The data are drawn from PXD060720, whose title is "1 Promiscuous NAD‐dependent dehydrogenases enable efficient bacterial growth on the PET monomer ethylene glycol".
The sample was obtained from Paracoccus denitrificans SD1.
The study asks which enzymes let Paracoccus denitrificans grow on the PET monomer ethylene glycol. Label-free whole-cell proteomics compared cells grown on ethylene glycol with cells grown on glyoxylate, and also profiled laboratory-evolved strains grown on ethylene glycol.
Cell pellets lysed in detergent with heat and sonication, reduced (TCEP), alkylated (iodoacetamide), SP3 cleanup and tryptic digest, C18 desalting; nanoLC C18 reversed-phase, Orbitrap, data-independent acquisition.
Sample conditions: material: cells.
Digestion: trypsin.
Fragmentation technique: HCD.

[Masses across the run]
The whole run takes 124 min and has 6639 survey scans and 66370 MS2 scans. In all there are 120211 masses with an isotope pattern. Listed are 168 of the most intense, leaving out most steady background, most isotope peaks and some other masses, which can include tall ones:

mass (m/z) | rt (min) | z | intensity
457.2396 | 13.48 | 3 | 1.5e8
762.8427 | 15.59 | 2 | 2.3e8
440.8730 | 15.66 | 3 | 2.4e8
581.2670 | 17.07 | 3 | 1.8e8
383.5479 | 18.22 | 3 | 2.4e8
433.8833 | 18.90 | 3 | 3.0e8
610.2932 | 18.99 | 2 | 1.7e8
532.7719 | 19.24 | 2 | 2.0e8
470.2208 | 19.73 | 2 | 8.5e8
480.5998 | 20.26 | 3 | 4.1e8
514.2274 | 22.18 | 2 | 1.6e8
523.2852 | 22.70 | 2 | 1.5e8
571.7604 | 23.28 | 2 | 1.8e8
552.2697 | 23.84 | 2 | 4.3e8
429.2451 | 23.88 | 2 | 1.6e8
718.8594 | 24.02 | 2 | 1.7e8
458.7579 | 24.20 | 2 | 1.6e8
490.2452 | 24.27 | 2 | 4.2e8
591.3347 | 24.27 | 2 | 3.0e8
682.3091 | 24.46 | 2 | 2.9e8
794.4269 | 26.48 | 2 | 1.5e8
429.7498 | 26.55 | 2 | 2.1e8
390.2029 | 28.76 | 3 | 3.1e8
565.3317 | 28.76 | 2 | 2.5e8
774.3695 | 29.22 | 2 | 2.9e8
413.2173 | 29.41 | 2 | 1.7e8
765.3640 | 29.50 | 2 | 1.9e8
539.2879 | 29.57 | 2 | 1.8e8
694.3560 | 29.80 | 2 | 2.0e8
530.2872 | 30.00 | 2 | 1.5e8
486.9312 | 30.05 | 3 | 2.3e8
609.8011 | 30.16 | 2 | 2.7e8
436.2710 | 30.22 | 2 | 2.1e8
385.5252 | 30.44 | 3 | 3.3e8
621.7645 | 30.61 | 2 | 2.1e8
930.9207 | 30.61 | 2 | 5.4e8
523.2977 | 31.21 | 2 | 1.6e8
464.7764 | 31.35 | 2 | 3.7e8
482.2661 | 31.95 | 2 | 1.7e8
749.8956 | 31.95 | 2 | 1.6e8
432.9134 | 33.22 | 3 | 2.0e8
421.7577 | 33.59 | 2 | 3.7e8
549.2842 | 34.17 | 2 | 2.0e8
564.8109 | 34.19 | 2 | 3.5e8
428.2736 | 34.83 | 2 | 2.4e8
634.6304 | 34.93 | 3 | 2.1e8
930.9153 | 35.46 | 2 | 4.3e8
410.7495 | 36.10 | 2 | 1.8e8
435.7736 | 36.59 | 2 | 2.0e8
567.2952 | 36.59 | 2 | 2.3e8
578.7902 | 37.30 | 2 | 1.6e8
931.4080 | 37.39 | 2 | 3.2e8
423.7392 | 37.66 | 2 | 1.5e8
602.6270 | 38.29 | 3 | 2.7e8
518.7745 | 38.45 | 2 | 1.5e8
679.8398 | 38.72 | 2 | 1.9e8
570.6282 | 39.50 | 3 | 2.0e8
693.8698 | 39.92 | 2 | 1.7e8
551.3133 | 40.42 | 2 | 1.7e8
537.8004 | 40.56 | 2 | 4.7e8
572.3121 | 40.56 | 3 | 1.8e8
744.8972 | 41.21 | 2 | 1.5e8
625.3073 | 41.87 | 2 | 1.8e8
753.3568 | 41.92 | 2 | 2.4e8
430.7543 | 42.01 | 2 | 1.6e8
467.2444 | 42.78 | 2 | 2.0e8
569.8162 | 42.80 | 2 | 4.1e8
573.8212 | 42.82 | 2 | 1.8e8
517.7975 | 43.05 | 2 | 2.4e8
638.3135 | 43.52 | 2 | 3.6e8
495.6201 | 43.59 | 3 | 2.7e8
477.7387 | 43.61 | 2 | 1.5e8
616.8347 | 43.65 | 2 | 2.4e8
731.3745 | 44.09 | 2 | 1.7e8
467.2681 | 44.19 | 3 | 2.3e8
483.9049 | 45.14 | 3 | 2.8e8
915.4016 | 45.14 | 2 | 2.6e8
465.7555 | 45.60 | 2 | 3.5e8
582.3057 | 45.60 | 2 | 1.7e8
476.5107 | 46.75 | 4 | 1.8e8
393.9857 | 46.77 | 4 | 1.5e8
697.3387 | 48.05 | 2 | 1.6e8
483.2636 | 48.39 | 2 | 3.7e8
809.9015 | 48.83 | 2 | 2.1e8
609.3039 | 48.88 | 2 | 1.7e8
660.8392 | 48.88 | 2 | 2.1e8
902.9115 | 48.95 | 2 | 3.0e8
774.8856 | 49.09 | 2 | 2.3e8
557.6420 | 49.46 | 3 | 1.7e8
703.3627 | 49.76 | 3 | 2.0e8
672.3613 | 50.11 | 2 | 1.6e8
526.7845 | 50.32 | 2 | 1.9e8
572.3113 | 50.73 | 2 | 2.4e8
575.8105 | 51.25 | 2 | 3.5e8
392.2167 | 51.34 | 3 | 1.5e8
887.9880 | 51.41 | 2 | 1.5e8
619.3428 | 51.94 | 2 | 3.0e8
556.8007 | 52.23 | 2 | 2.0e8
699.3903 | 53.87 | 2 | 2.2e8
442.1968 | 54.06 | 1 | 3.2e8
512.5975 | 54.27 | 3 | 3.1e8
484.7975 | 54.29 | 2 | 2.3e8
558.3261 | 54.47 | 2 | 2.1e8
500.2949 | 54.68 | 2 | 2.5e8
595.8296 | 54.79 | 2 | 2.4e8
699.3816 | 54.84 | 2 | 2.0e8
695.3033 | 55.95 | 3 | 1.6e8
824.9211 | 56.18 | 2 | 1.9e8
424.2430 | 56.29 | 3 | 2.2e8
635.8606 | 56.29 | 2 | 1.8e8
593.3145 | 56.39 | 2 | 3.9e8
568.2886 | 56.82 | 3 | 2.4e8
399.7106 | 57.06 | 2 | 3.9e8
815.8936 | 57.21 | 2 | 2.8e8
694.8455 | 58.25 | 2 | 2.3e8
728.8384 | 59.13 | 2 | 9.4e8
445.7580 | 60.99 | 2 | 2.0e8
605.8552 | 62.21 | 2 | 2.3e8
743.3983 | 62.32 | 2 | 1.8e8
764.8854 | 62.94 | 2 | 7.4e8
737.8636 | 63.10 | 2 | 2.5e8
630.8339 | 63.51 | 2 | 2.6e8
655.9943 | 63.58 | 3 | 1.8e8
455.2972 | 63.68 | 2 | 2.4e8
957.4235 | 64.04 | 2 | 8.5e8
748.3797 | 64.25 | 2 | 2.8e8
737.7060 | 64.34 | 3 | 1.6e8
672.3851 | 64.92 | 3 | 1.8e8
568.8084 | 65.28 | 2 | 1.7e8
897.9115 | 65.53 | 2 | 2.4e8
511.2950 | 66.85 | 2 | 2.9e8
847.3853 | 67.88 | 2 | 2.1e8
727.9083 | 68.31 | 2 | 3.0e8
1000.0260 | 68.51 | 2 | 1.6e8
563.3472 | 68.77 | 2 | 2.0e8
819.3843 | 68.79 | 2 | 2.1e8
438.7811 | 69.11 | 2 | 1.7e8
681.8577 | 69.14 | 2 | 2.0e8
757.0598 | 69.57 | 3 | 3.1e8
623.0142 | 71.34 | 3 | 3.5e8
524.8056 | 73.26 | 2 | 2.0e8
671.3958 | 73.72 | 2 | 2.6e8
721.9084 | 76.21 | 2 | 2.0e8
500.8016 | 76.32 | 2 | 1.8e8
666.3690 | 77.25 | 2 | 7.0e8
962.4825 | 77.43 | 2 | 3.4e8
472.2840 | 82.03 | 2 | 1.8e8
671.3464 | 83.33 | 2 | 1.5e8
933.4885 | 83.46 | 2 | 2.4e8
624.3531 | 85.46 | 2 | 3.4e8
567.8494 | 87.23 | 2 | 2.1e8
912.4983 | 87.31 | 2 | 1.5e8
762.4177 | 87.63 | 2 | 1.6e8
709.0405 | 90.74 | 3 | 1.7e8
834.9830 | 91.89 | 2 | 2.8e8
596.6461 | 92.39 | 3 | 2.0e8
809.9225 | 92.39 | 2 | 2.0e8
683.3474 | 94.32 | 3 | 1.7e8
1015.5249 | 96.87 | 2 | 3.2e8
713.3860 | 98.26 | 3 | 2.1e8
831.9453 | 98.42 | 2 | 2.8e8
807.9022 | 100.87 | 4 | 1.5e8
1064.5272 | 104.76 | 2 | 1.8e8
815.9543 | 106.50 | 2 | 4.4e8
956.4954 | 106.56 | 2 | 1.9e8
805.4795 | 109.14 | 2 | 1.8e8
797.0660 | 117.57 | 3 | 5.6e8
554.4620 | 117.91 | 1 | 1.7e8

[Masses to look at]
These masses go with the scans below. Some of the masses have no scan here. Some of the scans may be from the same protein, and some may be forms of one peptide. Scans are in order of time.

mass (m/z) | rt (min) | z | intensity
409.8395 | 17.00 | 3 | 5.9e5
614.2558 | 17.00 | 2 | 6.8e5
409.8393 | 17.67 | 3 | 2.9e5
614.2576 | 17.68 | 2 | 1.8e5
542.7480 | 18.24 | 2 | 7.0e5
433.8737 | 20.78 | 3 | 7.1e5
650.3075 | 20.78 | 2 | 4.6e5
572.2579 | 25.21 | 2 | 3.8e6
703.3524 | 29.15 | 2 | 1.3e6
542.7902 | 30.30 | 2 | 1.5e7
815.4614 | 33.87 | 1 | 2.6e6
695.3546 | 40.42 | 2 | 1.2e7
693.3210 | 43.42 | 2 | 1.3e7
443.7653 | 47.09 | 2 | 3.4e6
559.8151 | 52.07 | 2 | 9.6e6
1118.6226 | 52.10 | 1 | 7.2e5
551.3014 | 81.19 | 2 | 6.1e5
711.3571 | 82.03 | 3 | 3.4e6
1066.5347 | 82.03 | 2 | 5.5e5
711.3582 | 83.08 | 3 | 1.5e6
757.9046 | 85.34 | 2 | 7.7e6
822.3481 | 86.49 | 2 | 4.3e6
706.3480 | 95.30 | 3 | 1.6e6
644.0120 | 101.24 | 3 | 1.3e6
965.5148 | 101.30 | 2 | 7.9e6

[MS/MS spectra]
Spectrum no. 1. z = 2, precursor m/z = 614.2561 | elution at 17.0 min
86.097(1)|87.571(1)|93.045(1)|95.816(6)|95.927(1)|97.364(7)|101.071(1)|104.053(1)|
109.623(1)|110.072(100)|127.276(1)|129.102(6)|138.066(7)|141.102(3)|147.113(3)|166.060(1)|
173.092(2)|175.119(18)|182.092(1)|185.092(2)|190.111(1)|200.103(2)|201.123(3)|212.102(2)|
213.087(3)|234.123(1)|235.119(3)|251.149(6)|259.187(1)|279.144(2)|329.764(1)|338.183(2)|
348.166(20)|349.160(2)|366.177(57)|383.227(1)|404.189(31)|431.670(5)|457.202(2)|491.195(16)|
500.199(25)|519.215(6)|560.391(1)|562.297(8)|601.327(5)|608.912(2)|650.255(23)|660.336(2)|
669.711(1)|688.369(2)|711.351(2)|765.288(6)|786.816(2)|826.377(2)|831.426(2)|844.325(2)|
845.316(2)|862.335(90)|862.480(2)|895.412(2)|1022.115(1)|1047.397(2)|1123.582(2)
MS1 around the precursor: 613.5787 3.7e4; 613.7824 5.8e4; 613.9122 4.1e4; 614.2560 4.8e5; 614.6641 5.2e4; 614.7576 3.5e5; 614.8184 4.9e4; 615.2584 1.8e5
Fragment annotation: imm. H (110.072), y8 (862.335), b3 (366.177), y4 (404.189), y9++ (500.199), y6 (650.255), b3-H2O (348.166), y1 (175.119), y9-H2O++ (491.195), int LH (251.149), y5 (519.215), y7 (765.288), y8++ (431.670), a2 (201.123), int PD (213.087), int HP (235.119), a3 (338.183), y8-H2O (844.325), y8-NH3 (845.316), int PD-CO (185.092), imm. L/I (86.097), imm. M (104.053)
Candidates, best first:
#1 DLHPDMN(deam)GGDR - 99%
Protein: Heat shock protein DnaJ domain protein (Pden_1874, A1B375)

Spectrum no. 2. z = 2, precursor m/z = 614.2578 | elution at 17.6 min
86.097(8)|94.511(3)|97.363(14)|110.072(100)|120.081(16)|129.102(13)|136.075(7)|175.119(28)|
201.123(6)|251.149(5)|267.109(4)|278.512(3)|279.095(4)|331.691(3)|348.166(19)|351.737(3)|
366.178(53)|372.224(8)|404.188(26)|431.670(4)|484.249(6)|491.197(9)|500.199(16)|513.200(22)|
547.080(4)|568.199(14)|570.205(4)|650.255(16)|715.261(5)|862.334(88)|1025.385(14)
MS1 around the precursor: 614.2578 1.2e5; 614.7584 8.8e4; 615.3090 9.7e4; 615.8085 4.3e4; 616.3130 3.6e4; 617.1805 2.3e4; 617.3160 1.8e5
The same precursor as scan 1. Recurring here: scan 1's b3, y1, y4, y6, y8, y8++ and y9++.
Fragment annotation: imm. H (110.072), y8 (862.334), b3 (366.178), y1 (175.119), y4 (404.188), b3-H2O (348.166), y6 (650.255), y9++ (500.199), y9-H2O++ (491.197), imm. L/I (86.097), a2 (201.123), int LH (251.149), y8++ (431.670)
Candidates, best first:
#1 DLHPDMN(deam)GGDR - 98%
Protein: Heat shock protein DnaJ domain protein (Pden_1874, A1B375)

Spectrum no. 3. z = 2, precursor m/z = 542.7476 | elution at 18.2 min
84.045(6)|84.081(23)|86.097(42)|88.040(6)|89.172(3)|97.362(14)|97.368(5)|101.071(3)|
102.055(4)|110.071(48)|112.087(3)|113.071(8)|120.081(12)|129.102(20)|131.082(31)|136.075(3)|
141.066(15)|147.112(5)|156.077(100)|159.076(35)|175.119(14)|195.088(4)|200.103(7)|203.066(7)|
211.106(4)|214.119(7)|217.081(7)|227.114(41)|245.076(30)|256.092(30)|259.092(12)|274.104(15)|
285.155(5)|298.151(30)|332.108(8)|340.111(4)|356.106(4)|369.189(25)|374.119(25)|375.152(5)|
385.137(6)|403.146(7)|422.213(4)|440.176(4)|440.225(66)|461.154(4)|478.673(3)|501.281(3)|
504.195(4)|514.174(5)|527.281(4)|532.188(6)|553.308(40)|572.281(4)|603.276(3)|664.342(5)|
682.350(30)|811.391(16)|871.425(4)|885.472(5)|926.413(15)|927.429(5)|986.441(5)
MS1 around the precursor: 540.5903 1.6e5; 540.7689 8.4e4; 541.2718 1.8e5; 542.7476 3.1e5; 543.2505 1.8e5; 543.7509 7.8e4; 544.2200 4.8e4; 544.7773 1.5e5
Fragment annotation: none
Candidates, best first: not identified

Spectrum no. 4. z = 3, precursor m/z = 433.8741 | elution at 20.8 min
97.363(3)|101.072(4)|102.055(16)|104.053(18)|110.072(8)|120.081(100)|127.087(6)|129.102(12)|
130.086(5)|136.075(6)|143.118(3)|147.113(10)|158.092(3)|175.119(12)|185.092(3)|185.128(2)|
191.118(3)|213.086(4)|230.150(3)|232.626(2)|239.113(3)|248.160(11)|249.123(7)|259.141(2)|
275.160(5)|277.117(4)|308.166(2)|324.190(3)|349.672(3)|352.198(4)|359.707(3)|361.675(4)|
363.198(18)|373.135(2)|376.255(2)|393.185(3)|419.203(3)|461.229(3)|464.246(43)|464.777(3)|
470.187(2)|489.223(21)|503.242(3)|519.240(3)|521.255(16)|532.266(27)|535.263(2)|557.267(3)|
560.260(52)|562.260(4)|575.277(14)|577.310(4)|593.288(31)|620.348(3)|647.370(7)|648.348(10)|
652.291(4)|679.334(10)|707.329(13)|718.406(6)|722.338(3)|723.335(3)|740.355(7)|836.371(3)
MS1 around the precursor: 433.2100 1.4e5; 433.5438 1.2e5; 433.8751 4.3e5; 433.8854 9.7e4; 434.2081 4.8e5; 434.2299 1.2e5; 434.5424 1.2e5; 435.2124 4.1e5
Fragment annotation: imm. F (120.081), b6 (560.260), y4 (464.246), y5 (593.288), a6 (532.266), b5 (489.223), y3 (363.198), imm. M (104.053), imm. E (102.055), y5-H2O (575.277), b7 (707.329), y1 (175.119), a7 (679.334), int FE-CO (249.123), y6 (740.355), int FE (277.117), y6-H2O++ (361.675), y6-NH3 (723.335), a5 (461.229), b8 (836.371), y1-NH3 (158.092), y2-NH3 (259.141), y4++ (232.626)
Candidates, best first:
#1 RGMSGAFETSTR - 99%
Protein: Heat shock protein DnaJ domain protein (Pden_1874, A1B375)
Further peaks fit a co-eluting peptide: GPTHIAAMGTDTK/3 at m/z 433.88, with y1 (147.113), y2 (248.160), b4 (393.185), y5 (521.255), b6 (577.310), b7 (648.348), y6 (652.291)

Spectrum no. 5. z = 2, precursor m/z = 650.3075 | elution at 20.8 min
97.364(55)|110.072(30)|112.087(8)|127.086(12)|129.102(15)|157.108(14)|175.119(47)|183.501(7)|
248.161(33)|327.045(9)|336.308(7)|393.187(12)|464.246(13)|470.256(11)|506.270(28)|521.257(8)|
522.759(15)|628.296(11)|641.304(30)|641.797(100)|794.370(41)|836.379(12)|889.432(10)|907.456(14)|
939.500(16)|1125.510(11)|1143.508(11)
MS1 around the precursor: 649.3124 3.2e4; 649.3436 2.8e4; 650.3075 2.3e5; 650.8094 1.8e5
The same neutral mass as scan 4, in a different charge state and at about the same time. Recurring here: scan 4's b8, y1 and y4.
Fragment annotation: p-NH3++ (641.797), y1 (175.119), y7-NH3 (794.370), p-H2O++ (641.304), y1-H2O (157.108), y4 (464.246), b8 (836.379), y11 (1143.508), b11 (1125.510), imm. R-NH3 (112.087)
Candidates, best first:
#1 RGMSGAFETSTR - 90%
Protein: Heat shock protein DnaJ domain protein (Pden_1874, A1B375)
Further peaks fit a co-eluting peptide: GPTHIAAMGTDTK/2 at m/z 650.32, with y2 (248.161), b4 (393.187), b5 (506.270), y5 (521.257), y9 (907.456)

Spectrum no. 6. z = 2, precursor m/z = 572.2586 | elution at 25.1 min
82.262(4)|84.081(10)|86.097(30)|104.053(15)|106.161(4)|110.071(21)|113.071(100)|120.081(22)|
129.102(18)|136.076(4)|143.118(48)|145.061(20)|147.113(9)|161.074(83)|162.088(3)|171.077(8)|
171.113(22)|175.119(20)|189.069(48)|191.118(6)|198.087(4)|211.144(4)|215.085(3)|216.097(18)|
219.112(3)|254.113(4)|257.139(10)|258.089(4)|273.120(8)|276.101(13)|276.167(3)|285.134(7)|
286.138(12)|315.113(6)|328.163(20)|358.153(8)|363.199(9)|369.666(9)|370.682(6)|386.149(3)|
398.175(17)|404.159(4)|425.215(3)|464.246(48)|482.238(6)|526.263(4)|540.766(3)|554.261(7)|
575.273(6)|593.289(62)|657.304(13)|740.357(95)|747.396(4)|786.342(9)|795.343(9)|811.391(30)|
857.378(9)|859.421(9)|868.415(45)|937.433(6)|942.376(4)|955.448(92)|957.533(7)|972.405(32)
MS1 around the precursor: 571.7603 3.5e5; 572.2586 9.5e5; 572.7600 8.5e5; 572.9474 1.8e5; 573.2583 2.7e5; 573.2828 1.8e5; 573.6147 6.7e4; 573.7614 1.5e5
Relative to scan 4, the neutral mass is about 156.10 Da lighter. The peaks in common include that scan's y1, y3, y4, y5 and y6. Shifted by that mass: that scan's b6 to 404.159 (b5 here).
Fragment annotation: y6 (740.357), y9 (955.448), a2 (161.074), y5 (593.289), b2 (189.069), y4 (464.246), y8 (868.415), y7 (811.391), imm. F (120.081), int SG (145.061), y1 (175.119), int SGA (216.097), imm. M (104.053), b3 (276.101), y3 (363.199), y9-H2O (937.433), int AF-CO (191.118), b4-H2O (315.113), y6++ (370.682), y5-H2O (575.273), b5 (404.159), b3-H2O (258.089), int SGA-H2O (198.087), y2 (276.167), b5-H2O (386.149), int AF (219.112)
Candidates, best first:
#1 GMSGAFETSTR - 99%
Protein: Heat shock protein DnaJ domain protein (Pden_1874, A1B375)
Further peaks fit a co-eluting peptide: AVDAEMTYSR/2 at m/z 571.76, with b2 (171.113), b3 (286.138), y3 (425.215), y4 (526.263), y5 (657.304), y6 (786.342), y7 (857.378), y8 (972.405)

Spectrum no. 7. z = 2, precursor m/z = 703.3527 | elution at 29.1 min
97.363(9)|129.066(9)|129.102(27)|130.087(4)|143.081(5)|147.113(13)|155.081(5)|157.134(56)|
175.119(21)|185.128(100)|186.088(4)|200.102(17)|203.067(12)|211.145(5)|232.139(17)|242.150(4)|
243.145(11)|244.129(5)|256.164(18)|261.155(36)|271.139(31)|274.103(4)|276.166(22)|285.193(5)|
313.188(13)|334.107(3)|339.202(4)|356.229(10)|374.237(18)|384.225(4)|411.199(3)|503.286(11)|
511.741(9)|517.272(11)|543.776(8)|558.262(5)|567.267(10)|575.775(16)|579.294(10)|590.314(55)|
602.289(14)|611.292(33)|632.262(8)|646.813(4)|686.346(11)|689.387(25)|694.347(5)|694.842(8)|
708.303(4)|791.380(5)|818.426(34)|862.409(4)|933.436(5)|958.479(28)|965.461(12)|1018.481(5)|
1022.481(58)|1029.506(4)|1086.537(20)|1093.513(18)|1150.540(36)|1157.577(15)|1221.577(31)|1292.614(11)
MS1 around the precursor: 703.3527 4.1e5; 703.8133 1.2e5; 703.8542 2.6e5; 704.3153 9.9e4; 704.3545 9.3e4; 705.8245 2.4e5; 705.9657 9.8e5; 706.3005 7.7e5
Fragment annotation: b2 (185.128), y9 (1022.481), a2 (157.134), y5 (590.314), y2 (261.155), y11 (1150.540), y7 (818.426), y12++ (611.292), y12 (1221.577), int AAGA (271.139), y9-CH4SO (958.479), y1-H2O (129.102), y6 (689.387), y11-CH4SO (1086.537), y10 (1093.513), y3 (374.237), b3 (256.164), int AAG (200.102), y11++ (575.775), y12-CH4SO (1157.577), y12-H2O++ (602.289), b4 (313.188), y1 (147.113), y8 (965.461), y4 (503.286), y13 (1292.614), y2-H2O (243.145), y3-H2O (356.229), y12-CH4SO++ (579.294), y9++ (511.741), int AG (129.066), y11-CH4SO++ (543.776), p-NH3++ (694.842), y2-NH3 (244.129), int AA (143.081), a4 (285.193), p-H2O++ (694.347), y13++ (646.813), int GAG (186.088), y1-NH3 (130.087), b5 (384.225), int GM(ox)E (334.107)
Candidates, best first:
#1 IAAGAGM(ox)EVSELNK - 99%
Protein: Signal recognition particle protein (ffh, A1B8V0)

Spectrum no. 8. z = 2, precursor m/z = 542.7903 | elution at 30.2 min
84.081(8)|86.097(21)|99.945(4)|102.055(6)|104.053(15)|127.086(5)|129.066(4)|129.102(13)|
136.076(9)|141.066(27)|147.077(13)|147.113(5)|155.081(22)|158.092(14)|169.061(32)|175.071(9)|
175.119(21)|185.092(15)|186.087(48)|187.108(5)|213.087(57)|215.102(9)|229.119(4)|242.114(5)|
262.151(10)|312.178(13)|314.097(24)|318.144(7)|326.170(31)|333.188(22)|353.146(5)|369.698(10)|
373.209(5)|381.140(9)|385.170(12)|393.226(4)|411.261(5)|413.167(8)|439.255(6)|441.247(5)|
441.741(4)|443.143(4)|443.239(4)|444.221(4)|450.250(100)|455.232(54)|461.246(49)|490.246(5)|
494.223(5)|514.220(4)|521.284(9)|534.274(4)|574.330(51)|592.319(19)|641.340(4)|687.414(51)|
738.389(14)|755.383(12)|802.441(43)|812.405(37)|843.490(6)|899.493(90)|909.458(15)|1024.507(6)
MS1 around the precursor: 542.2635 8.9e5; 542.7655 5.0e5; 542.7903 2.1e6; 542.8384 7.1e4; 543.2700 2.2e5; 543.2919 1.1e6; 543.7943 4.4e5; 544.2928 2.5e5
Fragment annotation: y8++ (450.250), y8 (899.493), int PD (213.087), y6 (687.414), y5 (574.330), y4 (461.246), b2 (186.087), y7 (802.441), b2-NH3 (169.061), int PDL (326.170), y3 (333.188), y1 (175.119), imm. L/I (86.097), int PD-CO (185.092), a2 (158.092), y2 (262.151), b4-NH3 (381.140), int PDLL (439.255), b5-NH3 (494.223), y8-H2O++ (441.247), y4-NH3 (444.221), p-NH3++ (534.274), int DL (229.119), y8-NH3++ (441.741), y4-H2O (443.239)
Candidates, best first:
#1 ANPDLLQASR - 99%
Protein: Signal recognition particle protein (ffh, A1B8V0)
Further peaks fit a co-eluting peptide: SSPGYAQAFR/2 at m/z 542.26, with b2 (175.071), y3 (393.226), y4 (521.284), y5 (592.319), y6 (755.383), y7 (812.405), y8 (909.458)

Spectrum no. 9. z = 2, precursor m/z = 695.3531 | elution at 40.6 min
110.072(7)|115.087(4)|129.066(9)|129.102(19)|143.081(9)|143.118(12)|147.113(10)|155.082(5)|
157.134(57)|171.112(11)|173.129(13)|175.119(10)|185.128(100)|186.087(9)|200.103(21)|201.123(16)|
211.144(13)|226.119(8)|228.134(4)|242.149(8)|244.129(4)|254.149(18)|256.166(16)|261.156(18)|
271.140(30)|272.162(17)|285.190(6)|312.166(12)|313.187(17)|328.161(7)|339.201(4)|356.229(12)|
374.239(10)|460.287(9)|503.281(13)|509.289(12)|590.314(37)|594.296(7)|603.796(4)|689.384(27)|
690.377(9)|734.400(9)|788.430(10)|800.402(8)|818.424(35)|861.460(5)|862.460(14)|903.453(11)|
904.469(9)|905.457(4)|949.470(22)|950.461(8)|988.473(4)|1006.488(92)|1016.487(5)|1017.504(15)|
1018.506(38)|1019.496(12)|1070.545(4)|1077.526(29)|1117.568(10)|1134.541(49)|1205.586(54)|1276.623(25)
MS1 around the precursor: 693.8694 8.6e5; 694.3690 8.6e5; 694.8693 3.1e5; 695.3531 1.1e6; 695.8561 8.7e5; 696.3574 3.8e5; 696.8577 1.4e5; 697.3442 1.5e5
Against scan 7, the neutral mass is about 16.00 Da lighter. Shared peaks include scan 7's b4, y1, y2, y3, y4, y5, y6 and y7. Shifted by that mass: scan 7's y8 to 949.470, y9 to 1006.488, y10 to 1077.526, y11 to 1134.541, y12 to 1205.586.
Fragment annotation: b2 (185.128), y9 (1006.488), a2 (157.134), y12 (1205.586), y11 (1134.541), y5 (590.314), y7 (818.424), int AAGA (271.140), y10 (1077.526), y6 (689.384), y13 (1276.623), y8 (949.470), int AAG (200.103), y1-H2O (129.102), y2 (261.156), b4 (313.187), b3 (256.166), y4 (503.281), y3-H2O (356.229), y1 (147.113), y3 (374.239), int AA (143.081), int AG (129.066), int GAG (186.087), b9 (800.402), y12-H2O++ (594.296), a4 (285.190), y9-H2O (988.473), y2-NH3 (244.129), int LN (228.134), int AA-CO (115.087)
Candidates, best first:
#1 IAAGAGMEVSELNK - 99%
Protein: Signal recognition particle protein (ffh, A1B8V0)

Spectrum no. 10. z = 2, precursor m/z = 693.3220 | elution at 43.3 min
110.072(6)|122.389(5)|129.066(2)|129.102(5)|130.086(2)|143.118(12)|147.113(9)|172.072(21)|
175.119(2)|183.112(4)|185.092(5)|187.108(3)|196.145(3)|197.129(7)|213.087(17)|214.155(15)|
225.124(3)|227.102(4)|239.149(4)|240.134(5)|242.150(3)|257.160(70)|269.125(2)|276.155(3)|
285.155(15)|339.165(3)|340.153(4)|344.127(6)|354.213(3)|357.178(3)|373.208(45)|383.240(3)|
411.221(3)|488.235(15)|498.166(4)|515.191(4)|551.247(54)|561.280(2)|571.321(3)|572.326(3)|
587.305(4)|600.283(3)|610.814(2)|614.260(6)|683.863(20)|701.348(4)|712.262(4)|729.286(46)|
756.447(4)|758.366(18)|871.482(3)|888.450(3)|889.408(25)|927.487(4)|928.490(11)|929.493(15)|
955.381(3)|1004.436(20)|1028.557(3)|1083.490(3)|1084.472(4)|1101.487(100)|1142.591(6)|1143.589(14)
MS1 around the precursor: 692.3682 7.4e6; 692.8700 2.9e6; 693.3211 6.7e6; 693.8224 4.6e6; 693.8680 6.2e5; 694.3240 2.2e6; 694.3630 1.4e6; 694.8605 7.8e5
Fragment annotation: y10 (1101.487), a4 (257.160), y10++ (551.247), y3 (373.208), y8 (889.408), b3 (172.072), y9 (1004.436), y7 (758.366), int PD (213.087), y4 (488.235), b4 (285.155), y1 (147.113), int PDMGNV (614.260), int PDM (344.127), int PD-CO (185.092), y1-H2O (129.102), y6 (701.348), int PE (227.102), int PDMGN (515.191), y5 (587.305), y2 (276.155), y1-NH3 (130.086)
Candidates, best first:
#1 GGGLPDMGNVDPEK - 99%
Protein: Signal recognition particle protein (ffh, A1B8V0)
Further peaks fit a co-eluting peptide: QIDVGDALSTHVK/2 at m/z 691.87, with b2 (242.150), b3 (357.178), y3 (383.240), y5 (571.321), y9 (927.487)

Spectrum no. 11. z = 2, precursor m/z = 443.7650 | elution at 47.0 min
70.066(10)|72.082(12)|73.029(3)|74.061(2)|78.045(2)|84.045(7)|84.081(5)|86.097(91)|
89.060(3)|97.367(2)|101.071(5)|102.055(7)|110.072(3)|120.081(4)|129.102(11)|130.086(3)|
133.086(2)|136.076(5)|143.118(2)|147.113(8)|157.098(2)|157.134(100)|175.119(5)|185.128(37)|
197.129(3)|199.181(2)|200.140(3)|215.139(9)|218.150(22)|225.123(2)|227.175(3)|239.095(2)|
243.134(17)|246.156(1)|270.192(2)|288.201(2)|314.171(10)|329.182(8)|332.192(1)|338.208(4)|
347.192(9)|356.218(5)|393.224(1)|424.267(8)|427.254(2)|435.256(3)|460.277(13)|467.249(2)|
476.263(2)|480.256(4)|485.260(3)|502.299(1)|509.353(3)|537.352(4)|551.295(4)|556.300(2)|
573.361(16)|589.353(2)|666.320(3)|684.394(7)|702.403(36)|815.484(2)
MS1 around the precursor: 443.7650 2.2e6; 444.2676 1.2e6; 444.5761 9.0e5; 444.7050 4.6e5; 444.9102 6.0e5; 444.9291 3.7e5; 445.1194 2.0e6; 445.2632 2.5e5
Fragment annotation: a2 (157.134), imm. L/I (86.097), b2 (185.128), y6 (702.403), y2 (218.150), int LE (243.134), y5 (573.361), y4 (460.277), y1-H2O (129.102), b3 (314.171), y3 (347.192), int LE-CO (215.139), y3-H2O (329.182), y1 (147.113), imm. E-H2O (84.045), y6-H2O (684.394), imm. E (102.055), int LEI (356.218), imm. K-NH3 (84.081), int LEI-H2O (338.208), int EILE (485.260), int IL (227.175), y1-NH3 (130.086), y2-H2O (200.140), p-NH3++ (435.256), b4 (427.254), int IL-CO (199.181), y7 (815.484), int LE-H2O (225.123)
Candidates, best first:
#1 ALEILEAK - 99%
Protein: Heat shock protein DnaJ domain protein (Pden_1874, A1B375)

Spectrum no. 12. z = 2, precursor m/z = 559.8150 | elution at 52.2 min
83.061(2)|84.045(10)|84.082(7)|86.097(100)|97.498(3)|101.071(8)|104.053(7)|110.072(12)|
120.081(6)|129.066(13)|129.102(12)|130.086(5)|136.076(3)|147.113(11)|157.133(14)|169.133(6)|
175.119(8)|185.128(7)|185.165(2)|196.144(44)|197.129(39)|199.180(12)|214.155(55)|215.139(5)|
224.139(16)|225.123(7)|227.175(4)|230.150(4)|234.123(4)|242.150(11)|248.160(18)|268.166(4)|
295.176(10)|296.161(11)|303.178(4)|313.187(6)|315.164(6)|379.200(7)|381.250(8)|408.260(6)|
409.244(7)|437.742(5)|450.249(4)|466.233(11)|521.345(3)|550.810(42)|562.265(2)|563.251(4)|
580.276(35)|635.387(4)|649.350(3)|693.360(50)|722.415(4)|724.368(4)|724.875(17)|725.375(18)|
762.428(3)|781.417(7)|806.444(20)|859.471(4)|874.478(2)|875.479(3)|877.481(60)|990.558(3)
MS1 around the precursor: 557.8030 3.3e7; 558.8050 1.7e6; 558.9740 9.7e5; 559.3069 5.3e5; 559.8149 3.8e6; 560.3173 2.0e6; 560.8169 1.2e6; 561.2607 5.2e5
Fragment annotation: imm. L/I (86.097), y8 (877.481), a2 (214.155), y6 (693.360), p-H2O++ (550.810), y5 (580.276), y7 (806.444), y2 (248.160), b2-H2O (224.139), int IA-CO (157.133), int LI-CO (199.180), y1-H2O (129.102), y1 (147.113), b2 (242.150), y4 (466.233), b3-NH3 (296.161), b3-H2O (295.176), imm. Q-NH3 (84.045), a1 (101.071), b4-NH3 (409.244), b2-NH3 (225.123), y3 (379.200), imm. K-NH3 (84.082), int IA (185.128), imm. M (104.053), int INS (315.164), b3 (313.187), b4-H2O (408.260), y1-NH3 (130.086), y2-H2O (230.150), b7-H2O (722.415), b6-H2O (635.387), y5-NH3 (563.251), y8-H2O (859.471), int LI (227.175), b5-H2O (521.345), y9 (990.558), y5-H2O (562.265)
Candidates, best first:
#1 QIALINSMTK - 99%
Protein: Signal recognition particle protein (ffh, A1B8V0)

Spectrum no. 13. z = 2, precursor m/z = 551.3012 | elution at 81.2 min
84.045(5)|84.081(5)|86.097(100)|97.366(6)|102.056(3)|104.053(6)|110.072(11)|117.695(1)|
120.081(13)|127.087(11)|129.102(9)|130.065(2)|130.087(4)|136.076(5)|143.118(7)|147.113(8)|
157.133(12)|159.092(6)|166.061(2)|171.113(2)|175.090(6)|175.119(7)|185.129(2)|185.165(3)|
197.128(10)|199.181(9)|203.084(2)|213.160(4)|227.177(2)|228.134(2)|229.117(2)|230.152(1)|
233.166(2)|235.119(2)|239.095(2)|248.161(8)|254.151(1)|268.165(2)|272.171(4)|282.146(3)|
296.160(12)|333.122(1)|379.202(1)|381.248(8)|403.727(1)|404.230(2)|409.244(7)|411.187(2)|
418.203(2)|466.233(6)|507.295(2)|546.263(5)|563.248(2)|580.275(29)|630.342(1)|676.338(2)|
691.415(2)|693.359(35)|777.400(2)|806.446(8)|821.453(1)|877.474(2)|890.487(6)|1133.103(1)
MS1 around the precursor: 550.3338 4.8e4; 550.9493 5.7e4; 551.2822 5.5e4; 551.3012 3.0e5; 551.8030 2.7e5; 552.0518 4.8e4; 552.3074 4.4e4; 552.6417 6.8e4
Relative to scan 12, this peptide measures about 17.03 Da lighter. The peaks in common include that scan's y1, y2, y3, y4, y5, y6, y7 and y8. Moved by the same mass: that scan's b3 to 296.160.
Fragment annotation: imm. L/I (86.097), y6 (693.359), y5 (580.275), int IA-CO (157.133), b3 (296.160), a2 (197.128), y1-H2O (129.102), int LI-CO (199.181), a4 (381.248), y2 (248.161), y7 (806.446), y1 (147.113), b4 (409.244), y4 (466.233), imm. M (104.053), a1 (84.045), imm. K-NH3 (84.081), y1-NH3 (130.087), int IN (228.134), y8 (877.474), int IA (185.129), y5-NH3 (563.248), int LI (227.177), a3 (268.165), y6-NH3 (676.338), y3 (379.202), int NSM (333.122), y7++ (403.727), y2-H2O (230.152)
Candidates, best first:
#1 (pyro)-QIALINSMTK - 99%
Protein: Signal recognition particle protein (ffh, A1B8V0)

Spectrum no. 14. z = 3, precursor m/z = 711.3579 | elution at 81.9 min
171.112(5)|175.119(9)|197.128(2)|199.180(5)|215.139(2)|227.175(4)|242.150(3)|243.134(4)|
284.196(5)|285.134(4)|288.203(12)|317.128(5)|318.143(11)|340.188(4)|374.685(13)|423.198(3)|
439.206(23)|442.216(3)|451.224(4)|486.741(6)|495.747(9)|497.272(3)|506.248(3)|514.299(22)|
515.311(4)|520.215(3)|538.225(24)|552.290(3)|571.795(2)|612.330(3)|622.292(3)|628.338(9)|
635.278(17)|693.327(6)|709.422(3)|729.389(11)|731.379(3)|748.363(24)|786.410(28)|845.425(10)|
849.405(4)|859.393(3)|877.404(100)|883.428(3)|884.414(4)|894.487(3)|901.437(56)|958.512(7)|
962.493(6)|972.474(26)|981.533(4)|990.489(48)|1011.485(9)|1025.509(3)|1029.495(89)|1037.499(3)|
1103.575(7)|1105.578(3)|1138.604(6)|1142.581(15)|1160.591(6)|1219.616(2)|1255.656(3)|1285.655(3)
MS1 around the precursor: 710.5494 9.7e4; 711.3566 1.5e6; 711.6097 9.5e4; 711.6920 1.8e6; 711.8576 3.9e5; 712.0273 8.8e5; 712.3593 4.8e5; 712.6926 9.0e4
Fragment annotation: b8 (877.404), y10 (1029.495), y8 (901.437), b9 (990.489), y7 (786.410), y9 (972.474), b5 (538.225), b7 (748.363), b8++ (439.206), y4 (514.299), b6 (635.278), y11 (1142.581), b7++ (374.685), y2 (288.203), y6 (729.389), b6++ (318.143), y1 (175.119), y10-H2O (1011.485), y5 (628.338), b9++ (495.747), b10 (1103.575), a9 (962.493), y9++ (486.741), b11 (1160.591), int GI (171.112), int IL-CO (199.180), int ILG (284.196), int PLE (340.188), y8-NH3 (884.414), y8++ (451.224), b17-H2O++ (849.405), int IL (227.175), int LE (243.134), y8-H2O (883.428), y4-NH3 (497.272), b5-H2O (520.215), b8-H2O (859.393), b4 (423.198), b10++ (552.290), y8-H2O++ (442.216), y12 (1255.656), int LGA (242.150), y10-H2O++ (506.248), int LE-CO (215.139), y11++ (571.795)
Candidates, best first:
#1 HGIDDPLEILGAN(deam)GTNPELR - 99%
Protein: Heat shock protein DnaJ domain protein (Pden_1874, A1B375)

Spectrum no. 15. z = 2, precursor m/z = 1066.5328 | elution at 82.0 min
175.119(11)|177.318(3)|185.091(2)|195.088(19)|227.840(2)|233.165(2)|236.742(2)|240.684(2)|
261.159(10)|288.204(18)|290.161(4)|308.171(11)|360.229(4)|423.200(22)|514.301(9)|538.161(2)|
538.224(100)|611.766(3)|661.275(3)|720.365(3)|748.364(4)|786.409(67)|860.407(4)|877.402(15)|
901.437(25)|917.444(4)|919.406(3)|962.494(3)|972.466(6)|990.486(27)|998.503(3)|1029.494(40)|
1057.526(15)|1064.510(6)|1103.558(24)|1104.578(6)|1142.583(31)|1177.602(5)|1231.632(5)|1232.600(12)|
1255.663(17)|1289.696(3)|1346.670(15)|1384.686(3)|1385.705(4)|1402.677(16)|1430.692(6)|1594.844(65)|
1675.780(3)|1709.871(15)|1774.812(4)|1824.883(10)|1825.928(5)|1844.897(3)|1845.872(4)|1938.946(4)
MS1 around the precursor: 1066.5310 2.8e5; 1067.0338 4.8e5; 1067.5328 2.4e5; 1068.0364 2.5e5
The same neutral mass as scan 14, in a different charge state and at about the same time. Recurring here: scan 14's y2, y4, y7, y8, y9, y10, y11 and y12.
Fragment annotation: b5 (538.224), y7 (786.409), y15 (1594.844), y10 (1029.494), y11 (1142.583), b9 (990.486), y8 (901.437), b10 (1103.558), b4 (423.200), b2 (195.088), y2 (288.204), y12 (1255.663), b8 (877.402), y16 (1709.871), b13 (1346.670), p-H2O++ (1057.526), b3 (308.171), y1 (175.119), y17 (1824.883), y4 (514.301), y9 (972.466), b12 (1231.632), b3-H2O (290.161), b7 (748.364), y13 (1384.686), a9 (962.494), a7 (720.365)
Candidates, best first:
#1 HGIDDPLEILGAN(deam)GTNPELR - 99%
Protein: Heat shock protein DnaJ domain protein (Pden_1874, A1B375)

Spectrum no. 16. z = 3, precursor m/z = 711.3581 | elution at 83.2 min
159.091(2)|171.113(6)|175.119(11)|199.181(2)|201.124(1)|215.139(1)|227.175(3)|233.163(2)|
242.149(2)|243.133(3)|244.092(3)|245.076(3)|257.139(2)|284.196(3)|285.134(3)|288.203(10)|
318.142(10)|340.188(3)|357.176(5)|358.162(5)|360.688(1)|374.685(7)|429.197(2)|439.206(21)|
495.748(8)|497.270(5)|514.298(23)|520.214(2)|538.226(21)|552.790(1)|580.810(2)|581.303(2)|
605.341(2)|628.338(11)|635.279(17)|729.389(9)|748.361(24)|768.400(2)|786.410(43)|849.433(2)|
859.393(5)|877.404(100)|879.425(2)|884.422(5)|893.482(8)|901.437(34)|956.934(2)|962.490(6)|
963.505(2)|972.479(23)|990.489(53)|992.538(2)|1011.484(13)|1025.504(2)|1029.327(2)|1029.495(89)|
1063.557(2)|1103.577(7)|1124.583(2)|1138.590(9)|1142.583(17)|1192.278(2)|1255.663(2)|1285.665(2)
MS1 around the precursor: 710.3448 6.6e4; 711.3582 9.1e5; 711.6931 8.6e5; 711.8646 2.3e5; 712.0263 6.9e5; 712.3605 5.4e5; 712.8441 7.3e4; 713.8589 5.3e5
Same precursor as scan 14. The peaks in common include that scan's y5, y6, y7, y8, y9, y10, y11 and y12.
Fragment annotation: b8 (877.404), y10 (1029.495), b9 (990.489), y7 (786.410), y8 (901.437), b7 (748.361), y4 (514.298), y9 (972.479), b8++ (439.206), b5 (538.226), y11 (1142.583), b6 (635.279), y10-H2O (1011.484), y5 (628.338), y1 (175.119), b6++ (318.142), y2 (288.203), y6 (729.389), b9++ (495.748), b7++ (374.685), b10 (1103.577), a9 (962.490), int GI (171.113), int LGAN(deam) (357.176), y4-NH3 (497.270), b8-H2O (859.393), int PLE (340.188), int IL (227.175), int GAN(deam) (244.092), int ILG (284.196), int LE (243.133), y12 (1255.663), int IL-CO (199.181), int LGA (242.149), y7-H2O (768.400), b5-H2O (520.214), int LE-CO (215.139)
Candidates, best first:
#1 HGIDDPLEILGAN(deam)GTNPELR - 99%
Protein: Heat shock protein DnaJ domain protein (Pden_1874, A1B375)

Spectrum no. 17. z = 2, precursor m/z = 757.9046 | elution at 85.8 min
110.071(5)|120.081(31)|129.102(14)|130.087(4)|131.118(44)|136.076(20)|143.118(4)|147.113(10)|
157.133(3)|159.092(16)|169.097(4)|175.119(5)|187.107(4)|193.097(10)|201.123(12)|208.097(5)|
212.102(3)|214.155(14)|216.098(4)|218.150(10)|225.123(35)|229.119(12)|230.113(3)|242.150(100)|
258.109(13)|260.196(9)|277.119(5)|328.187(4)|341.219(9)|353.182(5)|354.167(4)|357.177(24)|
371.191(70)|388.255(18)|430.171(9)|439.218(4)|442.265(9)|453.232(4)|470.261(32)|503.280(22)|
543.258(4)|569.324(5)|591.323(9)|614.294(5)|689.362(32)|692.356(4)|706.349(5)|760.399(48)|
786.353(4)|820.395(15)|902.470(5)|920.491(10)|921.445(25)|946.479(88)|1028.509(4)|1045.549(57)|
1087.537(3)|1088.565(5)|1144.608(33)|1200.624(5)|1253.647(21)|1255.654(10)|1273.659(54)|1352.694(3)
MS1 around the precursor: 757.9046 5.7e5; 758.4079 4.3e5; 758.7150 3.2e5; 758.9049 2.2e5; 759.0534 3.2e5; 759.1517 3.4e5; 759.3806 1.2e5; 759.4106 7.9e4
Fragment annotation: b2 (242.150), y7 (946.479), b3 (371.191), y8 (1045.549), y10 (1273.659), y6 (760.399), b2-NH3 (225.123), y9 (1144.608), b4 (470.261), y5 (689.362), int QEV (357.177), y4 (503.280), y3 (388.255), imm. W (159.092), a2 (214.155), y1-H2O (129.102), int QE (258.109), int EV (229.119), int EV-CO (201.123), y1 (147.113), y10-H2O (1255.654), y2 (260.196), int WDQ (430.171), a4 (442.265), b3-H2O (353.182), b5 (569.324), int WDQI (543.258), b4-NH3 (453.232), y11-H2O++ (692.356), int EVV (328.187), b3-NH3 (354.167), y8-NH3 (1028.509), y1-NH3 (130.087), int QE-CO (230.113)
Candidates, best first:
#1 LQEVVWAWDQIK - 99%
Protein: Heat shock protein DnaJ domain protein (Pden_1874, A1B375)
Further peaks fit a co-eluting peptide: GYFVRPTVFADVTNDMTIAR/3 at m/z 758.38, with y1 (175.119), y6 (706.349), y7 (820.395), y8 (921.445), b12 (1352.694)

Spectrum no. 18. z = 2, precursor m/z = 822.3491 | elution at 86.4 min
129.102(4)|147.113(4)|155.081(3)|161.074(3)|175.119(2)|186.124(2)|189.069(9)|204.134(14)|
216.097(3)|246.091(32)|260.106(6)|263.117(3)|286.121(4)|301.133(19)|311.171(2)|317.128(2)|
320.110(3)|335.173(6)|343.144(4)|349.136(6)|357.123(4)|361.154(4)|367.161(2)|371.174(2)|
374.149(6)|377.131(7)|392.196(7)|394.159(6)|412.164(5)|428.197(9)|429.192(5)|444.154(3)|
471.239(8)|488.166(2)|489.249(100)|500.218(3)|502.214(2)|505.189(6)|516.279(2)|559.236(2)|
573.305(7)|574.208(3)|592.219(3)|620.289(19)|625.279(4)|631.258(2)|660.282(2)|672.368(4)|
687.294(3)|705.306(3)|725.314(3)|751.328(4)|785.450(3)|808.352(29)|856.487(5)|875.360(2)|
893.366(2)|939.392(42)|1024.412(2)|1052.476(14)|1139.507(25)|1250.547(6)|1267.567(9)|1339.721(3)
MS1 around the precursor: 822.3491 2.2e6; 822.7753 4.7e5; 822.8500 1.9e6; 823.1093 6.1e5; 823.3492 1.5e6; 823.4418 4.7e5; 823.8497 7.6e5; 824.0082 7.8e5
Fragment annotation: y5 (489.249), y9 (939.392), b3 (246.091), y8 (808.352), y11 (1139.507), y6 (620.289), y10 (1052.476), y2 (204.134), y12 (1267.567), b2 (189.069), y4 (392.196), b4 (377.131), y3 (335.173), b5 (505.189), int GGMQ (374.149), a4 (349.136), int MQ (260.106), y12-NH3 (1250.547), y1-H2O (129.102), int MPG (286.121), int PGMG (343.144), y12-H2O++ (625.279), y7 (751.328), y1 (147.113), b7-H2O (687.294), b7 (705.306), b6 (592.219), int QS (216.097), int PG (155.081), b6-H2O (574.208), int MGM (320.110), a2 (161.074), int GMQ (317.128), b5-NH3 (488.166), b9-H2O (875.360), b10 (1024.412), b9 (893.366), y2-H2O (186.124)
Candidates, best first:
#1 MGGMQSIMGMMPGMGK - 99%
Protein: Signal recognition particle protein (ffh, A1B8V0)

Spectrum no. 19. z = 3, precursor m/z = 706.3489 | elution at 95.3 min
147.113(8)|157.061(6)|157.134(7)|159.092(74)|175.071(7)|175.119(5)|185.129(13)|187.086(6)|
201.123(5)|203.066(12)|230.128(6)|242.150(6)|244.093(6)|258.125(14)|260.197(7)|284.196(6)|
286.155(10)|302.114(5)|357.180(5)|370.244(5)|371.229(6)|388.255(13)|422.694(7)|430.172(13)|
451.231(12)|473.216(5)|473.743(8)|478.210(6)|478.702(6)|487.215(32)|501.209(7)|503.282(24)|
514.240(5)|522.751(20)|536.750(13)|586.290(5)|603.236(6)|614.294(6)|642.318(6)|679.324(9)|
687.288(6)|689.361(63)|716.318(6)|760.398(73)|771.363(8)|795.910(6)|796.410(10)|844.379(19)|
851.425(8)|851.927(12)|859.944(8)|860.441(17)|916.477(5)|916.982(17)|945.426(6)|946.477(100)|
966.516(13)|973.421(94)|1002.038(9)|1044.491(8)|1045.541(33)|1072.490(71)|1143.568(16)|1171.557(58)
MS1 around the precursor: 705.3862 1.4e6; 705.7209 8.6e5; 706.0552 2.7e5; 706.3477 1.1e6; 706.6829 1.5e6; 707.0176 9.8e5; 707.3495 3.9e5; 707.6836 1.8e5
Relative to scan 17, the neutral mass is about 602.23 Da heavier. The peaks in common include scan 17's y1, y2, y3, y4, y5, y6, y7 and y8. Moved by the same mass: that scan's b2 to 844.379 (b7 here), b3 to 973.421 (b8 here), b4 to 1072.490 (b9 here), b5 to 1171.557 (b10 here).
Fragment annotation: y7 (946.477), b8 (973.421), imm. W (159.092), y6 (760.398), b9 (1072.490), y5 (689.361), b10 (1171.557), y8 (1045.541), b8++ (487.215), y4 (503.282), b7 (844.379), a10 (1143.568), int WA (258.125), int WDQ (430.172), y3 (388.255), b9++ (536.750), b2 (203.066), int VW (286.155), b11++ (679.324), y1 (147.113), a9 (1044.491), y7++ (473.743), b7++ (422.694), a2 (175.071), y2 (260.197), int AWDQ (501.209), b6 (716.318), b8-NH3++ (478.702), b8-H2O++ (478.210), int WA-CO (230.128), int DQ (244.093), y3-NH3 (371.229), a8 (945.426), int LQ (242.150), b5 (603.236), int WD (302.114), y3-H2O (370.244), int QEV (357.180)
Candidates, best first:
#1 SDEDRLQEVVWAWDQIK - 99%
Protein: Heat shock protein DnaJ domain protein (Pden_1874, A1B375)

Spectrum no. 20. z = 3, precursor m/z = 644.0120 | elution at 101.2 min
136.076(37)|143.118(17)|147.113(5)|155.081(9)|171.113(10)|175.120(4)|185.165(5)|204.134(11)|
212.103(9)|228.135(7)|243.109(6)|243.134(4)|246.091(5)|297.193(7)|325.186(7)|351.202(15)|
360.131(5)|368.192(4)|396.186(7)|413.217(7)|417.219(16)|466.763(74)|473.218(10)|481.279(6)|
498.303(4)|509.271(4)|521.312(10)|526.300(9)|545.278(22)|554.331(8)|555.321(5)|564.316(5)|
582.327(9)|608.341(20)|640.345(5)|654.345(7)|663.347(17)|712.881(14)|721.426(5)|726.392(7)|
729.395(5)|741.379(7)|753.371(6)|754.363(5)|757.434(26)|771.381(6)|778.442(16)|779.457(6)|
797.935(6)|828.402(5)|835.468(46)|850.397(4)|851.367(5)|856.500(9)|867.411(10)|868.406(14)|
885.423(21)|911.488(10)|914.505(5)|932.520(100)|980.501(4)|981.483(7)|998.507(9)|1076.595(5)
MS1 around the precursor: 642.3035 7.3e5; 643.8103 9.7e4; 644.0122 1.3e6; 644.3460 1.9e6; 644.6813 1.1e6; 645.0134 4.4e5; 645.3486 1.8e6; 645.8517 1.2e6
Fragment annotation: y10 (932.520), y10++ (466.763), y9 (835.468), b10 (885.423), y6 (608.341), a2 (143.118), y8 (778.442), y3 (351.202), b10-NH3 (868.406), y2 (204.134), b10-H2O (867.411), y5 (521.312), b2 (171.113), int PGG (212.103), b11 (998.507), b6 (526.300), int PG (155.081), b3 (228.135), b11-NH3 (981.483), b5 (413.217), int NLP (325.186), b5-NH3 (396.186), int GGQ (243.109), b9 (771.381), b9-H2O (753.371), int MN (246.091), int GGMN (360.131), y7 (721.426), b8 (640.345), y1 (147.113), y10-H2O (914.505), b6-NH3 (509.271), a6 (498.303), b11-H2O (980.501)
Candidates, best first:
#1 GLGGQLGGMNLPGGLSGLFGK - 99%
Protein: Signal recognition particle protein (ffh, A1B8V0)
Further peaks fit a co-eluting peptide: QALEIADIGYVLVQGANR/3 at m/z 644.02, with y1 (175.120), y4 (417.219), y5 (545.278), b7 (741.379), y7 (757.434), y8 (856.500), b9 (911.488)

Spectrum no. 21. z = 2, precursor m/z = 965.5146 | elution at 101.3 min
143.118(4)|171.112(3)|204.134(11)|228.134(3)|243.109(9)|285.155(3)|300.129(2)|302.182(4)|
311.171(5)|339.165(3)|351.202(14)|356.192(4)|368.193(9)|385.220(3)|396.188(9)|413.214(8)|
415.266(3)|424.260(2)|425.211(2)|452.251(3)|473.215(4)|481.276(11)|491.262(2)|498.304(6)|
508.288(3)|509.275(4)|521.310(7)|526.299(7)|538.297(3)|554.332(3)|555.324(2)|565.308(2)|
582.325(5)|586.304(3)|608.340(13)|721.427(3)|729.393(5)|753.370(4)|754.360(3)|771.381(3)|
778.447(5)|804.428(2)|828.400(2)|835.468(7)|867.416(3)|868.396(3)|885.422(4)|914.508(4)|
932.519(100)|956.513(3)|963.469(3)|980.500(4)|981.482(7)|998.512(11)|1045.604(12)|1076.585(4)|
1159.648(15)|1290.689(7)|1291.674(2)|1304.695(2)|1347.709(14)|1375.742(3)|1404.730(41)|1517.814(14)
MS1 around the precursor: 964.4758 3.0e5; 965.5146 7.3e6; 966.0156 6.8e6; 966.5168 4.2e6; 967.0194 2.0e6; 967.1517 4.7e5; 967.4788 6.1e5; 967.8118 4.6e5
The same neutral mass as scan 20, in a different charge state and at about the same time. Recurring here: that scan's y2, y3, y5, y6, y7, y8, y9 and y10.
Fragment annotation: y10 (932.519), y15 (1404.730), y12 (1159.648), y14 (1347.709), y16 (1517.814), y3 (351.202), y6 (608.340), y11 (1045.604), b11 (998.512), y2 (204.134), b5-NH3 (396.188), int GGQ (243.109), b5 (413.214), b11-NH3 (981.482), b6 (526.299), y5 (521.310), y13 (1290.689), y9 (835.468), a6 (498.304), y8 (778.447), y10-H2O (914.508), int LGGQ (356.192), b10 (885.422), b6-NH3 (509.275), b9-H2O (753.370), a2 (143.118), b11-H2O (980.500), b6-H2O (508.288), b4 (285.155), b10-NH3 (868.396), p-H2O++ (956.513), a5 (385.220), b9-NH3 (754.360), b9 (771.381), b2 (171.112), y7 (721.427), b3 (228.134), b10-H2O (867.416), b7-H2O (565.308)
Candidates, best first:
#1 GLGGQLGGMNLPGGLSGLFGK - 99%
Protein: Signal recognition particle protein (ffh, A1B8V0)

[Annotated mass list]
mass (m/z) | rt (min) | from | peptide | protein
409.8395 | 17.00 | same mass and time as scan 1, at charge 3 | DLHPDMN(deam)GGDR | Heat shock protein DnaJ domain protein (A1B375)
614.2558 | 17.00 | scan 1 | DLHPDMN(deam)GGDR | Heat shock protein DnaJ domain protein (A1B375)
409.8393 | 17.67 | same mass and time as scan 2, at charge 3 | DLHPDMN(deam)GGDR | Heat shock protein DnaJ domain protein (A1B375)
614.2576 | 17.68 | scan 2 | DLHPDMN(deam)GGDR | Heat shock protein DnaJ domain protein (A1B375)
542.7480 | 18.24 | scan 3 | unassigned | -
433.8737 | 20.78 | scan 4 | RGMSGAFETSTR | Heat shock protein DnaJ domain protein (A1B375)
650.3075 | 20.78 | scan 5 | RGMSGAFETSTR | Heat shock protein DnaJ domain protein (A1B375)
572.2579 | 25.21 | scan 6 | GMSGAFETSTR | Heat shock protein DnaJ domain protein (A1B375)
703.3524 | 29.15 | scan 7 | IAAGAGM(ox)EVSELNK | ffh
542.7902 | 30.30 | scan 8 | ANPDLLQASR | ffh
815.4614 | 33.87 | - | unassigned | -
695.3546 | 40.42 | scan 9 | IAAGAGMEVSELNK | ffh
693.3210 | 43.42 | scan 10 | GGGLPDMGNVDPEK | ffh
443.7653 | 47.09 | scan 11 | ALEILEAK | Heat shock protein DnaJ domain protein (A1B375)
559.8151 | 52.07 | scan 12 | QIALINSMTK | ffh
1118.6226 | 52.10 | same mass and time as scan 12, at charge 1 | QIALINSMTK | ffh
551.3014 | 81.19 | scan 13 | (pyro)-QIALINSMTK | ffh
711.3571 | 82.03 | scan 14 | HGIDDPLEILGAN(deam)GTNPELR | Heat shock protein DnaJ domain protein (A1B375)
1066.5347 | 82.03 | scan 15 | HGIDDPLEILGAN(deam)GTNPELR | Heat shock protein DnaJ domain protein (A1B375)
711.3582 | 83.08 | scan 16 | HGIDDPLEILGAN(deam)GTNPELR | Heat shock protein DnaJ domain protein (A1B375)
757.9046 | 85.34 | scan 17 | LQEVVWAWDQIK | Heat shock protein DnaJ domain protein (A1B375)
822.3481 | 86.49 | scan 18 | MGGMQSIMGMMPGMGK | ffh
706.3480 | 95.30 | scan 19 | SDEDRLQEVVWAWDQIK | Heat shock protein DnaJ domain protein (A1B375)
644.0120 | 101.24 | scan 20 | GLGGQLGGMNLPGGLSGLFGK | ffh
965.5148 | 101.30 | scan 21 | GLGGQLGGMNLPGGLSGLFGK | ffh

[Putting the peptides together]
- Scans 1, 2, 4, 5, 6, 11, 14, 15, 16, 17 and 19: 7 peptides of Heat shock protein DnaJ domain protein (Pden_1874, A1B375). These scans cover residues 25-36, 116-135, 149-156 and 174-201 of its 208 residues.
- Scans 7, 8, 9, 10, 12, 13, 18, 20 and 21: 6 peptides of Signal recognition particle protein (ffh, A1B8V0). These scans cover residues 344-359, 377-386, 390-399, 403-416, 451-464 and 477-497 of its 498 residues.